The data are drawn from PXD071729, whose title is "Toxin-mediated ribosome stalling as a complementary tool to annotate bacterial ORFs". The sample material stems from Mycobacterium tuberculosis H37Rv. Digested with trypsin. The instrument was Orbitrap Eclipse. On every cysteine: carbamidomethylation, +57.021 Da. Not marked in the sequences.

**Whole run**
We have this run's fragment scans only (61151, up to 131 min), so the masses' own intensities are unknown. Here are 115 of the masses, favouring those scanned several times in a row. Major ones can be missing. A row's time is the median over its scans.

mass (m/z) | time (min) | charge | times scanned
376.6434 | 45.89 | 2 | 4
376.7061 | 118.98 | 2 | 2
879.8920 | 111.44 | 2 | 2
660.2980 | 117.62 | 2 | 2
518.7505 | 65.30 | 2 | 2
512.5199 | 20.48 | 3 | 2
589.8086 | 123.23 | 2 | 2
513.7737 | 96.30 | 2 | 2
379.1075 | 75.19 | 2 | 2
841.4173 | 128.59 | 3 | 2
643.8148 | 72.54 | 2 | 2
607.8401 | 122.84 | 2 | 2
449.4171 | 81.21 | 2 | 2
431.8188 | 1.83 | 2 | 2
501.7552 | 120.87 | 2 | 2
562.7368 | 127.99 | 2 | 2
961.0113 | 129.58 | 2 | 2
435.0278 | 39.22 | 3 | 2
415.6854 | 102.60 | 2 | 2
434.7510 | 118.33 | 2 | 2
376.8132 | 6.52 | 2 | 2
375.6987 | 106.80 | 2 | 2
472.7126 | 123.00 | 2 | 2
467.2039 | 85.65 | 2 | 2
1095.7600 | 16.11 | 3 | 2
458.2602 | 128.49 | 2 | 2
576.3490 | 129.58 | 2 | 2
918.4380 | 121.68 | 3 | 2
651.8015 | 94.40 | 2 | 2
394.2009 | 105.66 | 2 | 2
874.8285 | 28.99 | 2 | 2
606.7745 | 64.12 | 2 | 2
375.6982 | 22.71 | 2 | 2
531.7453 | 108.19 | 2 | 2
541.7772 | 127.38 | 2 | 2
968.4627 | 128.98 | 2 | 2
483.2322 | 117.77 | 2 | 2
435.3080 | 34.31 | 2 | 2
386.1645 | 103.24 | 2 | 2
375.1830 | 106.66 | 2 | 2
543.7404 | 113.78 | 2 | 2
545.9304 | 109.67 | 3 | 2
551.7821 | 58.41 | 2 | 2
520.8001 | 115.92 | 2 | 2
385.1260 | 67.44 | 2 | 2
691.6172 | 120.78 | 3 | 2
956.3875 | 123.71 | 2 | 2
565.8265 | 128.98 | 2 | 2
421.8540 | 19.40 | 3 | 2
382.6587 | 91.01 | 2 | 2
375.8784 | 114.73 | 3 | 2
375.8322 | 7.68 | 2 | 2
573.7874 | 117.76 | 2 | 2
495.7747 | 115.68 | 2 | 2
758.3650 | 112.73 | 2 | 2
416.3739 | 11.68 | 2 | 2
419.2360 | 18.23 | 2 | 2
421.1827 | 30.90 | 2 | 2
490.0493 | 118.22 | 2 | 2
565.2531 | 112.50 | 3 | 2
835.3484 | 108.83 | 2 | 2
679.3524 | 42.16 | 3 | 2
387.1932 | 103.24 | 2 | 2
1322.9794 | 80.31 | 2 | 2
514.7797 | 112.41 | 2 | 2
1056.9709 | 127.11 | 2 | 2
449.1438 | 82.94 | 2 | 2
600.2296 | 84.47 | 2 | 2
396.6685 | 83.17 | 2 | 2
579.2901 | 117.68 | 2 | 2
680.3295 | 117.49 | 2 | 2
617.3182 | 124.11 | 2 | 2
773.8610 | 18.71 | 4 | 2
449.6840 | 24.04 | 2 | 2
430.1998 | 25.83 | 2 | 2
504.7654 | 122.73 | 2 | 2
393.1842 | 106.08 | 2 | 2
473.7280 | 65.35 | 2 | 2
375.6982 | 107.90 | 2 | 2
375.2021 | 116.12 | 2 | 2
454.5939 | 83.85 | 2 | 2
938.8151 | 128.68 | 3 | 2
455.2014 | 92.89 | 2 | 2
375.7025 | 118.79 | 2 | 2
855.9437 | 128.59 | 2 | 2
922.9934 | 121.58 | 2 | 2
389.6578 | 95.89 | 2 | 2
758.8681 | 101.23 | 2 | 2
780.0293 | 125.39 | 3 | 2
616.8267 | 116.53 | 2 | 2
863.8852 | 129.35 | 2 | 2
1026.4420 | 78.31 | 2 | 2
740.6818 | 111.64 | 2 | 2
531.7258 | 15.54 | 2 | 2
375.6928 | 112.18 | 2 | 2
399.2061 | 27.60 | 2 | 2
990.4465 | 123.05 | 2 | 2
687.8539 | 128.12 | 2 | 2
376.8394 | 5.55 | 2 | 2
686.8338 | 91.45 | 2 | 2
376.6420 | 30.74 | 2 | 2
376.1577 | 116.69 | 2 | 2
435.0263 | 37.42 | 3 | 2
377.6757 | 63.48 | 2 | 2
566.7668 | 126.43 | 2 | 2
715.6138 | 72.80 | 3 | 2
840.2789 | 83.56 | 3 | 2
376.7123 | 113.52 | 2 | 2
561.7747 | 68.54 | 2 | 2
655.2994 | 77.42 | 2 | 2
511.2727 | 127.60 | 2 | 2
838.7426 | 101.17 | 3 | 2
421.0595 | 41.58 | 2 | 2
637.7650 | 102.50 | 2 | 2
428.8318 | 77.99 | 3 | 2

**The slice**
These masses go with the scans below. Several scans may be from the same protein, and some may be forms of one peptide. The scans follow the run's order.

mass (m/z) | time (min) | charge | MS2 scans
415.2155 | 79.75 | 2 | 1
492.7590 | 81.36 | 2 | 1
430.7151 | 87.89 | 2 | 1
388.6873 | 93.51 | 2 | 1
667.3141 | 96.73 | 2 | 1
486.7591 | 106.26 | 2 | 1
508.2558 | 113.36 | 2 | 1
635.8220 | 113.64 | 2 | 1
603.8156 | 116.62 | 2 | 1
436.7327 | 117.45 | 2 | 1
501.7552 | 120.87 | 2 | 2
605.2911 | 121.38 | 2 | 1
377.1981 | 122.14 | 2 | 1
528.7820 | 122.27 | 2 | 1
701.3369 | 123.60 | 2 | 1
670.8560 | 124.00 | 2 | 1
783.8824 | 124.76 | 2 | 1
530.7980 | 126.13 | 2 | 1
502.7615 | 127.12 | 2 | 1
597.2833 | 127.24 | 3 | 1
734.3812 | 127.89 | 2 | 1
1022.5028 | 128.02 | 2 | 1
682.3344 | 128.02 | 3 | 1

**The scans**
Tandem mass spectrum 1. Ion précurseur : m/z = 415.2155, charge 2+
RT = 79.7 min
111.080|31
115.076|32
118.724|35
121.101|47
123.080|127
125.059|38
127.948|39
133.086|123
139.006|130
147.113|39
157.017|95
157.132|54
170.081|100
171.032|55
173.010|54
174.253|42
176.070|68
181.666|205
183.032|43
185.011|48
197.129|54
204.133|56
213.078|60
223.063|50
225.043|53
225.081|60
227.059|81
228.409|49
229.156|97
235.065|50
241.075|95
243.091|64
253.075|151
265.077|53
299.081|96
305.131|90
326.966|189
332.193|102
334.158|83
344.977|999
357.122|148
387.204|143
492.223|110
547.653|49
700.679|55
Possible peptides:
- [-17.0265]-QLICGAGK (0.90)
Protein: Pup--protein ligase (pafA, P9WNU7)
Fragment assignments: 147.113 = y1, 197.129 = a2, 204.133 = y2, 332.193 = y4, 492.223 = y5

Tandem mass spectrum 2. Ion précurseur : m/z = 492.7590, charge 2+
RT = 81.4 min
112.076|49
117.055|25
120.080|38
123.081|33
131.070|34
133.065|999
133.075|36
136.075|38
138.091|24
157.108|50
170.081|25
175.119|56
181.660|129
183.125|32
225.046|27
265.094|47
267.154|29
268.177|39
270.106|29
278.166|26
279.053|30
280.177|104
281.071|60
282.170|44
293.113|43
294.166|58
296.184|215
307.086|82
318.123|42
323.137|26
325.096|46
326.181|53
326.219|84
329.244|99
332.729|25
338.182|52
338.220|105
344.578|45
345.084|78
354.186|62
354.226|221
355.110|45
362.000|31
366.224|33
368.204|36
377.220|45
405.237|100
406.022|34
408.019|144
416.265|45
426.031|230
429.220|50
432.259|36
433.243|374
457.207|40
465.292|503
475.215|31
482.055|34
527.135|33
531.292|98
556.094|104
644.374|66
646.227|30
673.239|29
Possible peptides:
- [-17.0265]-QASALDIQR (0.90)
Protein: Pup--protein ligase (pafA, P9WNU7)
Fragment assignments: 157.108 = y1-H2O, 175.119 = y1, 270.106 = b3, 323.137 = b4-H2O, 416.265 = y3, 531.292 = y4, 644.374 = y5

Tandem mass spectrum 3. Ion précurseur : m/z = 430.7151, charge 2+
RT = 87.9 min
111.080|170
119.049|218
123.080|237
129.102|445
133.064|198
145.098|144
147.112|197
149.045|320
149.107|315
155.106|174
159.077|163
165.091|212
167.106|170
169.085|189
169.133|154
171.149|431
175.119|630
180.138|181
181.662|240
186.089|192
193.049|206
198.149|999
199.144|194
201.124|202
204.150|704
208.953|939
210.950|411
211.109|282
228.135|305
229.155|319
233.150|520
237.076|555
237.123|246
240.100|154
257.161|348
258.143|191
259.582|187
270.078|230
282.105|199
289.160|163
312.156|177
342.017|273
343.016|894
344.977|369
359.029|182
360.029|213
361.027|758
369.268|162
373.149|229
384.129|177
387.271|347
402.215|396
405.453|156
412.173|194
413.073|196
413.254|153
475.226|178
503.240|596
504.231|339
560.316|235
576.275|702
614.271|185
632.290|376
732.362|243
Possible peptides:
- GAGVTGENR (0.90)
Protein: Possible transcriptional regulatory protein (Rv0348, O06299)
Fragment assignments: 175.119 = y1, 186.089 = b3, 289.160 = y2, 475.226 = y4, 576.275 = y5, 732.362 = y7

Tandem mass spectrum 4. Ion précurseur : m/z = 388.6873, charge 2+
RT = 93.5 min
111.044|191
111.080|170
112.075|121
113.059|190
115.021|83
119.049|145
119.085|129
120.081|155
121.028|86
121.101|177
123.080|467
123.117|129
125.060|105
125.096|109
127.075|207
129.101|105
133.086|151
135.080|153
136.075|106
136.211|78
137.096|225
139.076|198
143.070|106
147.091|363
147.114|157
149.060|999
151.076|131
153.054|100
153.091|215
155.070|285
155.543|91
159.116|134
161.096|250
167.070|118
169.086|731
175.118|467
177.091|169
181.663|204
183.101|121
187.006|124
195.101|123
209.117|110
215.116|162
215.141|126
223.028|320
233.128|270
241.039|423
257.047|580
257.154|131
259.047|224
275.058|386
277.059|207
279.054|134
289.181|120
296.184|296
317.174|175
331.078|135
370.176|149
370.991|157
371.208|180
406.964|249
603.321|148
Possible peptides: no reliable match

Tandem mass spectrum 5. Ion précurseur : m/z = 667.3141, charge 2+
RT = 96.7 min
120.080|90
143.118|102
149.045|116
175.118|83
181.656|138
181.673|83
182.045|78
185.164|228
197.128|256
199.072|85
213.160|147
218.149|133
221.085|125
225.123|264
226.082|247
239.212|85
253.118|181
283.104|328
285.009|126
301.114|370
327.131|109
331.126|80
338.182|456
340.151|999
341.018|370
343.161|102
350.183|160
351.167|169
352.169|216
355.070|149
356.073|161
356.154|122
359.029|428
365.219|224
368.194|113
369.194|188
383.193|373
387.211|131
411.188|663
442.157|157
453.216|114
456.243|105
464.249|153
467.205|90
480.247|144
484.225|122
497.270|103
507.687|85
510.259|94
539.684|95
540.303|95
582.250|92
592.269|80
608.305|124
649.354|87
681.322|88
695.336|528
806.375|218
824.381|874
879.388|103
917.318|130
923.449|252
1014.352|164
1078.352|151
Possible peptides:
- [-17.0265]-QLDAVESQDFAK (0.99)
Protein: Pup--protein ligase (pafA, P9WNU7)
Fragment assignments: 120.080 = F immonium, 197.128 = a2, 218.149 = y2, 225.123 = b2, 331.126 = SQD internal, 340.151 = b3, 365.219 = y3, 383.193 = a4, 411.188 = b4, 480.247 = y4, 510.259 = b5, 608.305 = y5, 695.336 = y6, 806.375 = y7-H2O, 824.381 = y7, 923.449 = y8

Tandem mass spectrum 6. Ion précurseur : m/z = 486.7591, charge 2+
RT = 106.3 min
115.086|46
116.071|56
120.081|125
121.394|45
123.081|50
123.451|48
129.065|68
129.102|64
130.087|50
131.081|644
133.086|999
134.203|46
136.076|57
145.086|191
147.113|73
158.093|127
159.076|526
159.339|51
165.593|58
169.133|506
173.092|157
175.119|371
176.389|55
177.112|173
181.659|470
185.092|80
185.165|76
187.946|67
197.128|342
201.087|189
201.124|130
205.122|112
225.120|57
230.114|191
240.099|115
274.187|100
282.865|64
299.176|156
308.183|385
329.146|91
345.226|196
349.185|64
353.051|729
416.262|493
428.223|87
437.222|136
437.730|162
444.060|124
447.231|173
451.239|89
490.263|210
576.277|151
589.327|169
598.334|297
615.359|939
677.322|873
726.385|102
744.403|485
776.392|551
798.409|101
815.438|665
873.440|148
Possible peptides:
- VPVTESQGR (0.99)
Protein: Peptide chain release factor 1 (prfA, P9WHG3)
Fragment assignments: 158.093 = y1-NH3, 169.133 = a2, 175.119 = y1, 197.128 = b2, 428.223 = y8-H2O++, 437.222 = y8++, 447.231 = y4, 576.277 = y5, 677.322 = y6, 776.392 = y7, 798.409 = b8, 873.440 = y8
Looks chimeric with: SAAEQAAAVR, charge 2, m/z 487.26; its peaks: 159.076 = b2, 230.114 = b3, 274.187 = y2, 345.226 = y3, 416.262 = y4, 615.359 = y6, 744.403 = y7, 815.438 = y8

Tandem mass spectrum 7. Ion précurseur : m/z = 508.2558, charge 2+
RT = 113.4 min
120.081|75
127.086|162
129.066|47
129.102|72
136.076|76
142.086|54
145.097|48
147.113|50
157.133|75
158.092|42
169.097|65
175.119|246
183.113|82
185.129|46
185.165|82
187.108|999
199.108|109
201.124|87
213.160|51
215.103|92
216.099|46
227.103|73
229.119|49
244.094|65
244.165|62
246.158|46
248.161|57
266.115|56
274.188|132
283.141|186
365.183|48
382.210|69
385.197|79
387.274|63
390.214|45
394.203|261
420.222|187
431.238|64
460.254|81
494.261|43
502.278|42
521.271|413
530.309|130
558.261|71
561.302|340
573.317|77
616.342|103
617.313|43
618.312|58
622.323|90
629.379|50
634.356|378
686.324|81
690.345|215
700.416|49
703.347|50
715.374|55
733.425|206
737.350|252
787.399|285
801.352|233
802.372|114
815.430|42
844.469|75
Possible peptides:
- IDPETGEVR (0.99)
Protein: Protein GrpE (grpE, P9WMT5)
Fragment assignments: 158.092 = y1-NH3, 175.119 = y1, 201.124 = a2, 229.119 = b2, 274.188 = y2, 385.197 = y7-H2O++, 394.203 = y7++, 460.254 = y4, 561.302 = y5, 690.345 = y6, 787.399 = y7
Looks chimeric with: GAADAVVAANR, charge 2, m/z 507.77; its peaks: 129.066 = b2, 431.238 = y4, 530.309 = y5, 629.379 = y6, 700.416 = y7

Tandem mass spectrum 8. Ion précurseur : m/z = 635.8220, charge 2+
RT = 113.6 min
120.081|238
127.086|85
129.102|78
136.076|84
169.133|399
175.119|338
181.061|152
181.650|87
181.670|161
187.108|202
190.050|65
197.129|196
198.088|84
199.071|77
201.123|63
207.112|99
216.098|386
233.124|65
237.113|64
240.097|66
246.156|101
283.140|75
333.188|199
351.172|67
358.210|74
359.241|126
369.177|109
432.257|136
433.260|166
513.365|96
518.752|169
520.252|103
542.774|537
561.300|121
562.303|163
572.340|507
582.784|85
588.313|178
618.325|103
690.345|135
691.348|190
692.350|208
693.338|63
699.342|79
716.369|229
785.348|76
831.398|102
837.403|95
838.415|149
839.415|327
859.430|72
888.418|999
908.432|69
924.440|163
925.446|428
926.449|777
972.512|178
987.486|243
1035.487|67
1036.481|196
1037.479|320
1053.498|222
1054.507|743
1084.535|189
Possible peptides:
- VSPVGDQGGDIAR (0.99)
Protein: Putative acyltransferase Rv0859 (fadA, O53871)
Fragment assignments: 175.119 = y1, 187.108 = b2, 246.156 = y2, 359.241 = y3, 369.177 = PVGD internal, 542.774 = y11++, 588.313 = y6, 699.342 = y7-NH3, 716.369 = y7, 831.398 = y8, 888.418 = y9, 987.486 = y10, 1084.535 = y11

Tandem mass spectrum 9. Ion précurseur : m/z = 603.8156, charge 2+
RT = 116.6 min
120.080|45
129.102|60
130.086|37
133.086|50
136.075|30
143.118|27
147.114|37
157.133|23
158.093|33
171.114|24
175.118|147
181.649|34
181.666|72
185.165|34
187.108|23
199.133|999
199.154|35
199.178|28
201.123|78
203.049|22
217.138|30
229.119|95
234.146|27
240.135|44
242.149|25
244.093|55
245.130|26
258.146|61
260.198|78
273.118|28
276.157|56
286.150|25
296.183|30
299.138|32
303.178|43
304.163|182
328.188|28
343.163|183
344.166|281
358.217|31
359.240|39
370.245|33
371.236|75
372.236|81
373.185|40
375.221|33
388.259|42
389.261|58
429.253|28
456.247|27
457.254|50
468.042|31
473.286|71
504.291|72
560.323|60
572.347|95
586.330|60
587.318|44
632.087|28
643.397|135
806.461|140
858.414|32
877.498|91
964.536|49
Possible peptides:
- GAGGSAYAVAVQR (0.99)
Protein: Possible acyltransferase (Rv3815c, O07808)
Fragment assignments: 136.075 = Y immonium, 158.093 = a3, 175.118 = y1, 286.150 = y2-NH3, 303.178 = y2, 473.286 = y4, 572.347 = y5, 643.397 = y6, 806.461 = y7, 877.498 = y8, 964.536 = y9

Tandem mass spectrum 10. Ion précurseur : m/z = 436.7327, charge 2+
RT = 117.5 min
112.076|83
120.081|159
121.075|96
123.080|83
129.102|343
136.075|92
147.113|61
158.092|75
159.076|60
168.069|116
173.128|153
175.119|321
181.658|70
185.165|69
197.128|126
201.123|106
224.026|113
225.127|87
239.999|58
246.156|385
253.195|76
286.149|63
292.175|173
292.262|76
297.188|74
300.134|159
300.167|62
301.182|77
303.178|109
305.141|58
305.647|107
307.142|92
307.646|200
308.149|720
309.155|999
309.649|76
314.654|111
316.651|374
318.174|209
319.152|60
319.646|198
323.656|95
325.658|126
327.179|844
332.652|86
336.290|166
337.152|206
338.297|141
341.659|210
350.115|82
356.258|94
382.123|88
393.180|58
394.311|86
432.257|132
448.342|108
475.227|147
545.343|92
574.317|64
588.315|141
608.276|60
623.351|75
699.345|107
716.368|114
Possible peptides:
- GVQLNDAR (0.99)
Protein: Conserved protein (Rv1118c, O06570)
Fragment assignments: 129.102 = a2, 158.092 = y1-NH3, 175.119 = y1, 246.156 = y2, 286.149 = y5-NH3++, 475.227 = y4, 588.315 = y5, 699.345 = y6-NH3, 716.368 = y6

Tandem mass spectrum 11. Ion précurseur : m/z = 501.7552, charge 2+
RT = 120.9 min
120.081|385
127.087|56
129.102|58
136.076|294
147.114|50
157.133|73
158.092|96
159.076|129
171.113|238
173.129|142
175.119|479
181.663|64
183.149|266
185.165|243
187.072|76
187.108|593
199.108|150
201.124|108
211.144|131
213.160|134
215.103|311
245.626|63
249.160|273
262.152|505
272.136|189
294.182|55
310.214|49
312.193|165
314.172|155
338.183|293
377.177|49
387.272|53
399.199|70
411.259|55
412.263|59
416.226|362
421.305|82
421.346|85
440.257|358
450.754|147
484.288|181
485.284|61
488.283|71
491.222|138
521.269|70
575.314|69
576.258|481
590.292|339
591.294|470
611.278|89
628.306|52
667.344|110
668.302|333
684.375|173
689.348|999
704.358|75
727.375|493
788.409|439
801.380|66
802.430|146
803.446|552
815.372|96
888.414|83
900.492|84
Possible peptides:
- DVVLCPGSR (0.99)
Protein: 2-succinyl-5-enolpyruvyl-6-hydroxy-3-cyclohexene-1-carboxylate synthase (menD, P9WK11)
Fragment assignments: 158.092 = y1-NH3, 175.119 = y1, 187.108 = a2, 215.103 = b2, 262.152 = y2, 314.172 = b3, 399.199 = y4-NH3, 416.226 = y4, 576.258 = y5, 689.348 = y6, 788.409 = y7
Looks chimeric with: TPIVVNDSR, charge 2, m/z 500.77; its peaks: 199.108 = b2, 312.193 = b3, 377.177 = y3, 411.259 = b4, 491.222 = y4, 590.292 = y5

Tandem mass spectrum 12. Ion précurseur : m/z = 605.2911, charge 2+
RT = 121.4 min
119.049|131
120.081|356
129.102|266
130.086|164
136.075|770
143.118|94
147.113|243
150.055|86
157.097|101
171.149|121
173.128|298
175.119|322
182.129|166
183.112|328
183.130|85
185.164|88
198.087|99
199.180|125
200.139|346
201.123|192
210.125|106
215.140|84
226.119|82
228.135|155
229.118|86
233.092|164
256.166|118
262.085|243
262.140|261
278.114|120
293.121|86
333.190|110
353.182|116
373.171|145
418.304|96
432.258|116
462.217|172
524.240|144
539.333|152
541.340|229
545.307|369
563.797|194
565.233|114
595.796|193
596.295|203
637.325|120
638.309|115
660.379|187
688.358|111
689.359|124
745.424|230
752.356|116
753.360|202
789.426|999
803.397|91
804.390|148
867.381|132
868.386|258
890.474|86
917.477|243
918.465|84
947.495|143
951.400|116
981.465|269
Possible peptides:
- M[+15.9949]NGTPFPTTAR picked at isotope +1 (0.99)
Protein: Conserved protein (Rv1118c, O06570)
Fragment assignments: 120.081 = F immonium, 175.119 = y1, 198.087 = b2-CH4SO, 262.085 = b2, 545.307 = y5, 789.426 = y7, 890.474 = y8, 947.495 = y9

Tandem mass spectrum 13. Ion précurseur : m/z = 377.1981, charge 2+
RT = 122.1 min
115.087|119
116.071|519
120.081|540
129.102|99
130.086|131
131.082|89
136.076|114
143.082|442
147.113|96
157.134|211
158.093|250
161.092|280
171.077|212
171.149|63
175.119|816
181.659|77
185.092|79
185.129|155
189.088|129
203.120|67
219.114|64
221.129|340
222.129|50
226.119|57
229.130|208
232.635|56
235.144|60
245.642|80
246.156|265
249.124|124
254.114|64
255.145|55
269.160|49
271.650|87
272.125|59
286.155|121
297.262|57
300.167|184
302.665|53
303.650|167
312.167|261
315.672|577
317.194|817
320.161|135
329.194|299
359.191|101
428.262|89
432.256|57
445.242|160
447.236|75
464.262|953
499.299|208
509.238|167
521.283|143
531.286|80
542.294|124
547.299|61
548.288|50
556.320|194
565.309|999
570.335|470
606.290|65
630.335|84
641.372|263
Possible peptides:
- STTFAAR (0.99)
Protein: Nucleoid-associated protein EspR (espR, P9WJB7)
Fragment assignments: 115.087 = AA-CO internal, 120.081 = F immonium, 143.082 = AA internal, 158.093 = y1-NH3, 161.092 = a2, 171.077 = b2-H2O, 175.119 = y1, 189.088 = b2, 219.114 = FA internal, 221.129 = TF-CO internal, 229.130 = y2-NH3, 232.635 = y4++, 246.156 = y2, 249.124 = TF internal, 272.125 = b3-H2O, 300.167 = y3-NH3, 317.194 = y3, 320.161 = TFA internal, 447.236 = y4-NH3, 464.262 = y4, 547.299 = y5-H2O, 548.288 = y5-NH3, 565.309 = y5
Looks chimeric with: LAAAVPGR, charge 2, m/z 377.73; its peaks: 185.129 = b2, 329.194 = y3, 428.262 = y4, 499.299 = y5, 570.335 = y6, 641.372 = y7

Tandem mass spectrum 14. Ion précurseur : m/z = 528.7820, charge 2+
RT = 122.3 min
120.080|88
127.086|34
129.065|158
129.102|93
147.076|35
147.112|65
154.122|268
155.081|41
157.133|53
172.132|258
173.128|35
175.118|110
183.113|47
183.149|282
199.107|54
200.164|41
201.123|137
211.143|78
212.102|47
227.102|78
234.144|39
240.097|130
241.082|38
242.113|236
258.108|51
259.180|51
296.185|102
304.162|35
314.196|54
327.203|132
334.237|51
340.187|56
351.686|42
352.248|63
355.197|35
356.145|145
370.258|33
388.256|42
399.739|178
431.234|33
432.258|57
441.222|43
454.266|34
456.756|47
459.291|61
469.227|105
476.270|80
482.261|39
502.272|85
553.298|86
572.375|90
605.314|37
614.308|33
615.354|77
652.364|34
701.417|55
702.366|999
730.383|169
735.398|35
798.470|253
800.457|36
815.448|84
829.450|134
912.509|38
Possible peptides:
- SGPLPEEISK (0.99)
Protein: Aconitate hydratase A (acn, O53166)
Fragment assignments: 129.102 = y1-H2O, 147.112 = y1, 234.144 = y2, 242.113 = b3, 327.203 = a4, 340.187 = LPE internal, 351.686 = y6++, 355.197 = b4, 356.145 = PEE internal, 456.756 = y8++, 469.227 = LPEE internal, 476.270 = y4, 605.314 = y5, 702.366 = y6, 815.448 = y7, 912.509 = y8

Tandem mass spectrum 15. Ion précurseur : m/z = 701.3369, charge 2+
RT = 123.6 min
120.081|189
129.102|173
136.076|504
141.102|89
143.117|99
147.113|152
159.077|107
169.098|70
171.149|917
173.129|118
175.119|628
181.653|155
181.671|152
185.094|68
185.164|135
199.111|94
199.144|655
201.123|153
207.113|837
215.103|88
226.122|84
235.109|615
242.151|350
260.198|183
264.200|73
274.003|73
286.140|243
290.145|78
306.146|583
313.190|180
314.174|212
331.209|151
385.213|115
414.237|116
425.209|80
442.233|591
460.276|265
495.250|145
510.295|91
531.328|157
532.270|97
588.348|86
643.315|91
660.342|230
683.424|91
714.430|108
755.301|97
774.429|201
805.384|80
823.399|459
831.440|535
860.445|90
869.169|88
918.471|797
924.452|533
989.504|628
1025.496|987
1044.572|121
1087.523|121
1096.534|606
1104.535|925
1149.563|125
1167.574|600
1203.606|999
Possible peptides:
- AYAATTYQELDR (0.99)
Protein: Uncharacterized protein Rv0966c (Rv0966c, P9WKM1) (or a close relative)
Fragment assignments: 136.076 = Y immonium, 175.119 = y1, 207.113 = a2, 235.109 = b2, 290.145 = y2, 306.146 = b3, 385.213 = y3-H2O, 532.270 = y4, 643.315 = y5-NH3, 660.342 = y5, 805.384 = y6-H2O, 823.399 = y6, 924.452 = y7, 1025.496 = y8, 1096.534 = y9, 1149.563 = y10-H2O, 1167.574 = y10
Looks chimeric with: VVVDASGNESIGVR, charge 2, m/z 701.37; its peaks: 199.144 = b2, 331.209 = y3, 531.328 = y5, 831.440 = y8, 918.471 = y9, 989.504 = y10, 1104.535 = y11, 1203.606 = y12

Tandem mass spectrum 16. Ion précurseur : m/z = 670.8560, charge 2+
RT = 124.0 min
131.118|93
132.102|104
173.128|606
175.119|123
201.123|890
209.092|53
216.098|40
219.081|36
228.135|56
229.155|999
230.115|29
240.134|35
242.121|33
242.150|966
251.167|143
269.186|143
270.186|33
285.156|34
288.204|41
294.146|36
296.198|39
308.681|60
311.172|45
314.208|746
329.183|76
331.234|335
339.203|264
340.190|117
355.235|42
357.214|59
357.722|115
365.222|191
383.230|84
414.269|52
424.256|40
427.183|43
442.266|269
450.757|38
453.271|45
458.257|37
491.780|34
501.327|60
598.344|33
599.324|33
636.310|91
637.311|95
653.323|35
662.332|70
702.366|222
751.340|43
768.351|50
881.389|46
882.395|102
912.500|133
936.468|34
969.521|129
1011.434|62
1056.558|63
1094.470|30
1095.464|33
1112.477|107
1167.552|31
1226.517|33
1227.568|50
Possible peptides:
- IGNSGPLPEEISK (0.65)
- other (0.35)
Protein: Aconitate hydratase A (acn, O53166), if the peptide is right
Fragment assignments: 285.156 = b3, 458.257 = y4-H2O, 662.332 = prec-NH3++, 702.366 = y6, 912.500 = y8, 969.521 = y9, 1056.558 = y10

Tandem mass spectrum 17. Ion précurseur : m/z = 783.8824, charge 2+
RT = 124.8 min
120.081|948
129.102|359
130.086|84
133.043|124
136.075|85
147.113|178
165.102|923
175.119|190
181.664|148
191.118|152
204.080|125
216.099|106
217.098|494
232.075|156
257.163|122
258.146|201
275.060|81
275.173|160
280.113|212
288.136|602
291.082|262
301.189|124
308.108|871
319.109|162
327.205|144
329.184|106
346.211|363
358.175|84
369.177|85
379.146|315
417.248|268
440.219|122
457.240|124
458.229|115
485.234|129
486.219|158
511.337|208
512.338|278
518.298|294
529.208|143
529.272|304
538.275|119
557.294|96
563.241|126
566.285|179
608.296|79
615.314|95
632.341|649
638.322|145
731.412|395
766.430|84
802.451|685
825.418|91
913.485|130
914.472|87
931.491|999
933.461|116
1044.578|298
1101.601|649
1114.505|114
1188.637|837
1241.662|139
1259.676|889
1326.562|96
Possible peptides:
- FCASGLEAVNTAAQK (0.99)
Protein: Putative acyltransferase Rv0859 (fadA, O53871)
Fragment assignments: 120.081 = F immonium, 129.102 = y1-H2O, 130.086 = y1-NH3, 133.043 = C(cam) immonium, 147.113 = y1, 204.080 = CA-CO internal, 216.099 = NT internal, 232.075 = CA internal, 257.163 = y2-H2O, 258.146 = y2-NH3, 275.173 = y2, 280.113 = a2, 308.108 = b2, 319.109 = CAS internal, 329.184 = y3-NH3, 346.211 = y3, 358.175 = NTAA internal, 379.146 = b3, 417.248 = y4, 457.240 = y9-H2O++, 518.298 = y5, 615.314 = y6-NH3, 632.341 = y6, 731.412 = y7, 802.451 = y8, 913.485 = y9-H2O, 914.472 = y9-NH3, 931.491 = y9, 1044.578 = y10, 1101.601 = y11, 1188.637 = y12, 1241.662 = y13-H2O, 1259.676 = y13

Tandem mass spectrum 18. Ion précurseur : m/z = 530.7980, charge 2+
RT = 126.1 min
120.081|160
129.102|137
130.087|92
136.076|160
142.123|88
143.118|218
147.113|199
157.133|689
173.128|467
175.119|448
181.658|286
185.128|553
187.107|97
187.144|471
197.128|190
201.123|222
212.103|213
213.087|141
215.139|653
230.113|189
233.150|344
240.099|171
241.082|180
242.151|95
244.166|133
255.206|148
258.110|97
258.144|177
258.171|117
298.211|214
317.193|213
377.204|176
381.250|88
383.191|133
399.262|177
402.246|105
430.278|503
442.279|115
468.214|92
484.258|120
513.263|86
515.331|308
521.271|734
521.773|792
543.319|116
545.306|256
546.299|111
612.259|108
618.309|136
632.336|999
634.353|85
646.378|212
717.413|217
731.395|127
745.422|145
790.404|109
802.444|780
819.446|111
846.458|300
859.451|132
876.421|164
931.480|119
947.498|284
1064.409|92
Possible peptides:
- LTEAGLVTEK (0.99)
Protein: Cadmium-induced protein CadI (cadI, P9WIR5)
Fragment assignments: 129.102 = y1-H2O, 130.087 = y1-NH3, 147.113 = y1, 187.144 = a2, 197.128 = b2-H2O, 215.139 = b2, 258.144 = y2-H2O, 377.204 = y3, 646.378 = y6, 717.413 = y7, 846.458 = y8, 947.498 = y9
Looks chimeric with: QEGLSDLAAR, charge 2, m/z 530.28; its peaks: 175.119 = y1, 258.110 = b2, 317.193 = y3, 430.278 = y4, 545.306 = y5, 632.336 = y6, 745.422 = y7, 802.444 = y8, 931.480 = y9

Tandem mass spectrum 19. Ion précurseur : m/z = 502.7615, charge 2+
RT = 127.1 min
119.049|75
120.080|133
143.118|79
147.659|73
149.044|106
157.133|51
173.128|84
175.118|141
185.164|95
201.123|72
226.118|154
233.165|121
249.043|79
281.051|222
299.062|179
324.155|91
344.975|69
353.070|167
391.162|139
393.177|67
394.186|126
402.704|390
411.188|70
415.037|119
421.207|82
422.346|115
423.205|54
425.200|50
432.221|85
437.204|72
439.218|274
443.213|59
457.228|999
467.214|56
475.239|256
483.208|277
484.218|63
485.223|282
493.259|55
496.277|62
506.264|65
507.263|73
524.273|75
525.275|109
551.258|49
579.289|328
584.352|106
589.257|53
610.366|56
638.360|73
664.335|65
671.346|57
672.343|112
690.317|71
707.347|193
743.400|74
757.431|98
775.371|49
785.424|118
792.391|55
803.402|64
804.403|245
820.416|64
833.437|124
Possible peptides:
- LSPQFAGER (0.99)
Protein: Trk system potassium uptake protein TrkA (ceoB, I6XF25)
Fragment assignments: 120.080 = F immonium, 173.128 = a2, 175.118 = y1, 201.123 = b2, 394.186 = y7-NH3++, 402.704 = y7++, 432.221 = y4, 579.289 = y5, 690.317 = y6-NH3, 707.347 = y6, 804.403 = y7

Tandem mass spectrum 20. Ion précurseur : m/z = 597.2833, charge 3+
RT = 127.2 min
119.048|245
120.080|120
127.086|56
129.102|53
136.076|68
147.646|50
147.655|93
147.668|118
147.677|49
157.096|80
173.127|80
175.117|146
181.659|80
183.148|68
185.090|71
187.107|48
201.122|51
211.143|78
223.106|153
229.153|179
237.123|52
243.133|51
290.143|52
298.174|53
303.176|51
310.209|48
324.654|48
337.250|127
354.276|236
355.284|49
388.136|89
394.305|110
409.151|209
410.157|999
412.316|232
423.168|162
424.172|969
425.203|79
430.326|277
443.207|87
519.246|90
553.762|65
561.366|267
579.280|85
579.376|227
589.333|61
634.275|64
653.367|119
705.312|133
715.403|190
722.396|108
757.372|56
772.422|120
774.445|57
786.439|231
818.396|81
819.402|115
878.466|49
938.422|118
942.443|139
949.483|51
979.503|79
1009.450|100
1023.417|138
Possible peptides:
- LQAMAEEQALADASADR (0.90)
Protein: Peptide chain release factor 1 (prfA, P9WHG3)
Fragment assignments: 175.117 = y1, 290.143 = y2, 519.246 = y5, 634.275 = y6, 705.312 = y7, 818.396 = y8

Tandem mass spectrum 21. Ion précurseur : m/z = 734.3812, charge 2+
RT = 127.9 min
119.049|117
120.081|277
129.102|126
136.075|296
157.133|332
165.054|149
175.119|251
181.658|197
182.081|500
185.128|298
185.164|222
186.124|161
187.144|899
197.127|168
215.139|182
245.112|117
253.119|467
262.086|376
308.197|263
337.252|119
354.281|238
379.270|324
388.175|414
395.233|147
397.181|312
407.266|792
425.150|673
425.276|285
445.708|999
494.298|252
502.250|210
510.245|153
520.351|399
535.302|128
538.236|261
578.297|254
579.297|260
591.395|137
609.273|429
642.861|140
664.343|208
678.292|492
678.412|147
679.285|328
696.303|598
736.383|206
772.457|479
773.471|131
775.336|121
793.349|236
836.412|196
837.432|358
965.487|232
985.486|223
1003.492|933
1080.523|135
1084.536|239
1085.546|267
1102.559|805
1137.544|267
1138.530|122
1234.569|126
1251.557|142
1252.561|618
Possible peptides:
- M[+15.9949]NYLASPPLVIAY (0.99)
Protein: Aconitate hydratase A (acn, O53166)
Fragment assignments: 136.075 = Y immonium, 182.081 = y1, 253.119 = y2, 262.086 = b2, 308.197 = PPL internal, 407.266 = PPLV internal, 425.150 = b3, 520.351 = PPLVI internal, 538.236 = b4, 609.273 = b5, 678.292 = b6-H2O, 696.303 = b6, 772.457 = y7, 793.349 = b7, 985.486 = b9-H2O, 1003.492 = b9, 1102.559 = b10

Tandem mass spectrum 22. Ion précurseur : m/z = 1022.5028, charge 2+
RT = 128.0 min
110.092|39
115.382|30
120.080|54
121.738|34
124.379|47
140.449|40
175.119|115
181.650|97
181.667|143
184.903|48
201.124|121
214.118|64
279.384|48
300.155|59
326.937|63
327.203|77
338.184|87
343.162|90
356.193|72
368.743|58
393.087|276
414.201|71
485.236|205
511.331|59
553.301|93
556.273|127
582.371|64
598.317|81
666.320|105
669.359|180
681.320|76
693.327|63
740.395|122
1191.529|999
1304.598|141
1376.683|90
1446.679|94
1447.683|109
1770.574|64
Possible peptides:
- AAEAAAIAALPPSEDFESGAR (0.90)
Protein: Trk system potassium uptake protein TrkA (ceoB, I6XF25)
Fragment assignments: 120.080 = F immonium, 175.119 = y1, 214.118 = AAA internal, 327.203 = AAAI internal, 343.162 = b4, 414.201 = b5, 485.236 = b6, 598.317 = b7, 666.320 = y6, 669.359 = b8, 740.395 = b9, 1191.529 = y11, 1304.598 = y12, 1446.679 = y14, 1447.683 = y14 isotope

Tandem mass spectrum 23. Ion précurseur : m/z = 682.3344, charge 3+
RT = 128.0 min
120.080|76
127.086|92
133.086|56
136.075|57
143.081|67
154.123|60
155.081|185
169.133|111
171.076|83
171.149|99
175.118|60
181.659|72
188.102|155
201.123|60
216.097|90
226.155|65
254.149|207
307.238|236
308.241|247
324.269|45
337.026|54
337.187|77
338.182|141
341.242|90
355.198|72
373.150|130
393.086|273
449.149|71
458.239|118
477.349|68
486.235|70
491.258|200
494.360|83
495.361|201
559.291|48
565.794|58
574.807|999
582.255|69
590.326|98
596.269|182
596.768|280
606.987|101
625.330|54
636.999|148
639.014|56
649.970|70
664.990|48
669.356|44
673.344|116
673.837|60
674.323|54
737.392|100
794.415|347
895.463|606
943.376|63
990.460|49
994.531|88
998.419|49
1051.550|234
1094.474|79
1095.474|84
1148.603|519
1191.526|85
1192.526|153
Possible peptides: no confident match

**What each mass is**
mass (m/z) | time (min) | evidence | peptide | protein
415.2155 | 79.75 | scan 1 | [-17.0265]-QLICGAGK | pafA
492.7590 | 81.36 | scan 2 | [-17.0265]-QASALDIQR | pafA
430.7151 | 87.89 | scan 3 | GAGVTGENR | Possible transcriptional regulatory protein (O06299)
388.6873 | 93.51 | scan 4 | unknown | -
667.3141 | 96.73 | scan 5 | [-17.0265]-QLDAVESQDFAK | pafA
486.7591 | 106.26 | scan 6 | VPVTESQGR | prfA
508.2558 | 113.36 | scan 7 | IDPETGEVR | grpE
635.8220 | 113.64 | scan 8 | VSPVGDQGGDIAR | fadA
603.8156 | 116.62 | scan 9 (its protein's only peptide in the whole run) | GAGGSAYAVAVQR | Possible acyltransferase (O07808) (rests on one peptide)
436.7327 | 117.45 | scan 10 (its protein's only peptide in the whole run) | GVQLNDAR | Conserved protein (O06570) (rests on one peptide)
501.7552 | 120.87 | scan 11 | DVVLCPGSR | menD
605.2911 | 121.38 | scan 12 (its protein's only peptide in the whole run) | M[+15.9949]NGTPFPTTAR picked at isotope +1 | Conserved protein (O06570) (rests on one peptide)
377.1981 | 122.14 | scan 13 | STTFAAR | espR
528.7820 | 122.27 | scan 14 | SGPLPEEISK | acn
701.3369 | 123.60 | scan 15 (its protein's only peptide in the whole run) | AYAATTYQELDR | Rv0966c (or a close relative) (rests on one peptide)
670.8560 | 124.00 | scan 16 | IGNSGPLPEEISK (uncertain) | acn, if the peptide is right
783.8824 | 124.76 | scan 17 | FCASGLEAVNTAAQK | fadA
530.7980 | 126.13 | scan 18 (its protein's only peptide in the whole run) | LTEAGLVTEK | cadI (rests on one peptide)
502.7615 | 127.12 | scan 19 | LSPQFAGER | ceoB
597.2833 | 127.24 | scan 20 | LQAMAEEQALADASADR | prfA
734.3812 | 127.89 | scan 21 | M[+15.9949]NYLASPPLVIAY | acn
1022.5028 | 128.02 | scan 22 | AAEAAAIAALPPSEDFESGAR | ceoB
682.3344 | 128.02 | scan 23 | unknown | -

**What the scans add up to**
- Scans 1, 2 and 5: 3 peptides of Pup--protein ligase (pafA, P9WNU7). These scans cover residues 149-156, 272-280 and 309-320 of its 452 residues.
- Scans 6 and 20: 2 peptides of Peptide chain release factor 1 (prfA, P9WHG3). These scans cover residues 188-196 and 279-295 of its 357 residues.
- Scans 8 and 17: 2 peptides of Putative acyltransferase Rv0859 (fadA, O53871). These scans cover residues 59-71 and 91-105 of its 403 residues.
- Scans 10 and 12: 2 peptides of Conserved protein (Rv1118c, O06570). These scans cover residues 131-138 and 176-186 of its 286 residues.
- Scans 14 and 21: 2 peptides of Aconitate hydratase A (acn, O53166). These scans cover residues 552-561 and 590-602 of its 943 residues. Scan 16 may belong here too.
- Scans 19 and 22: 2 peptides of Trk system potassium uptake protein TrkA (ceoB, I6XF25). These scans cover residues 39-47 and 206-226 of its 227 residues.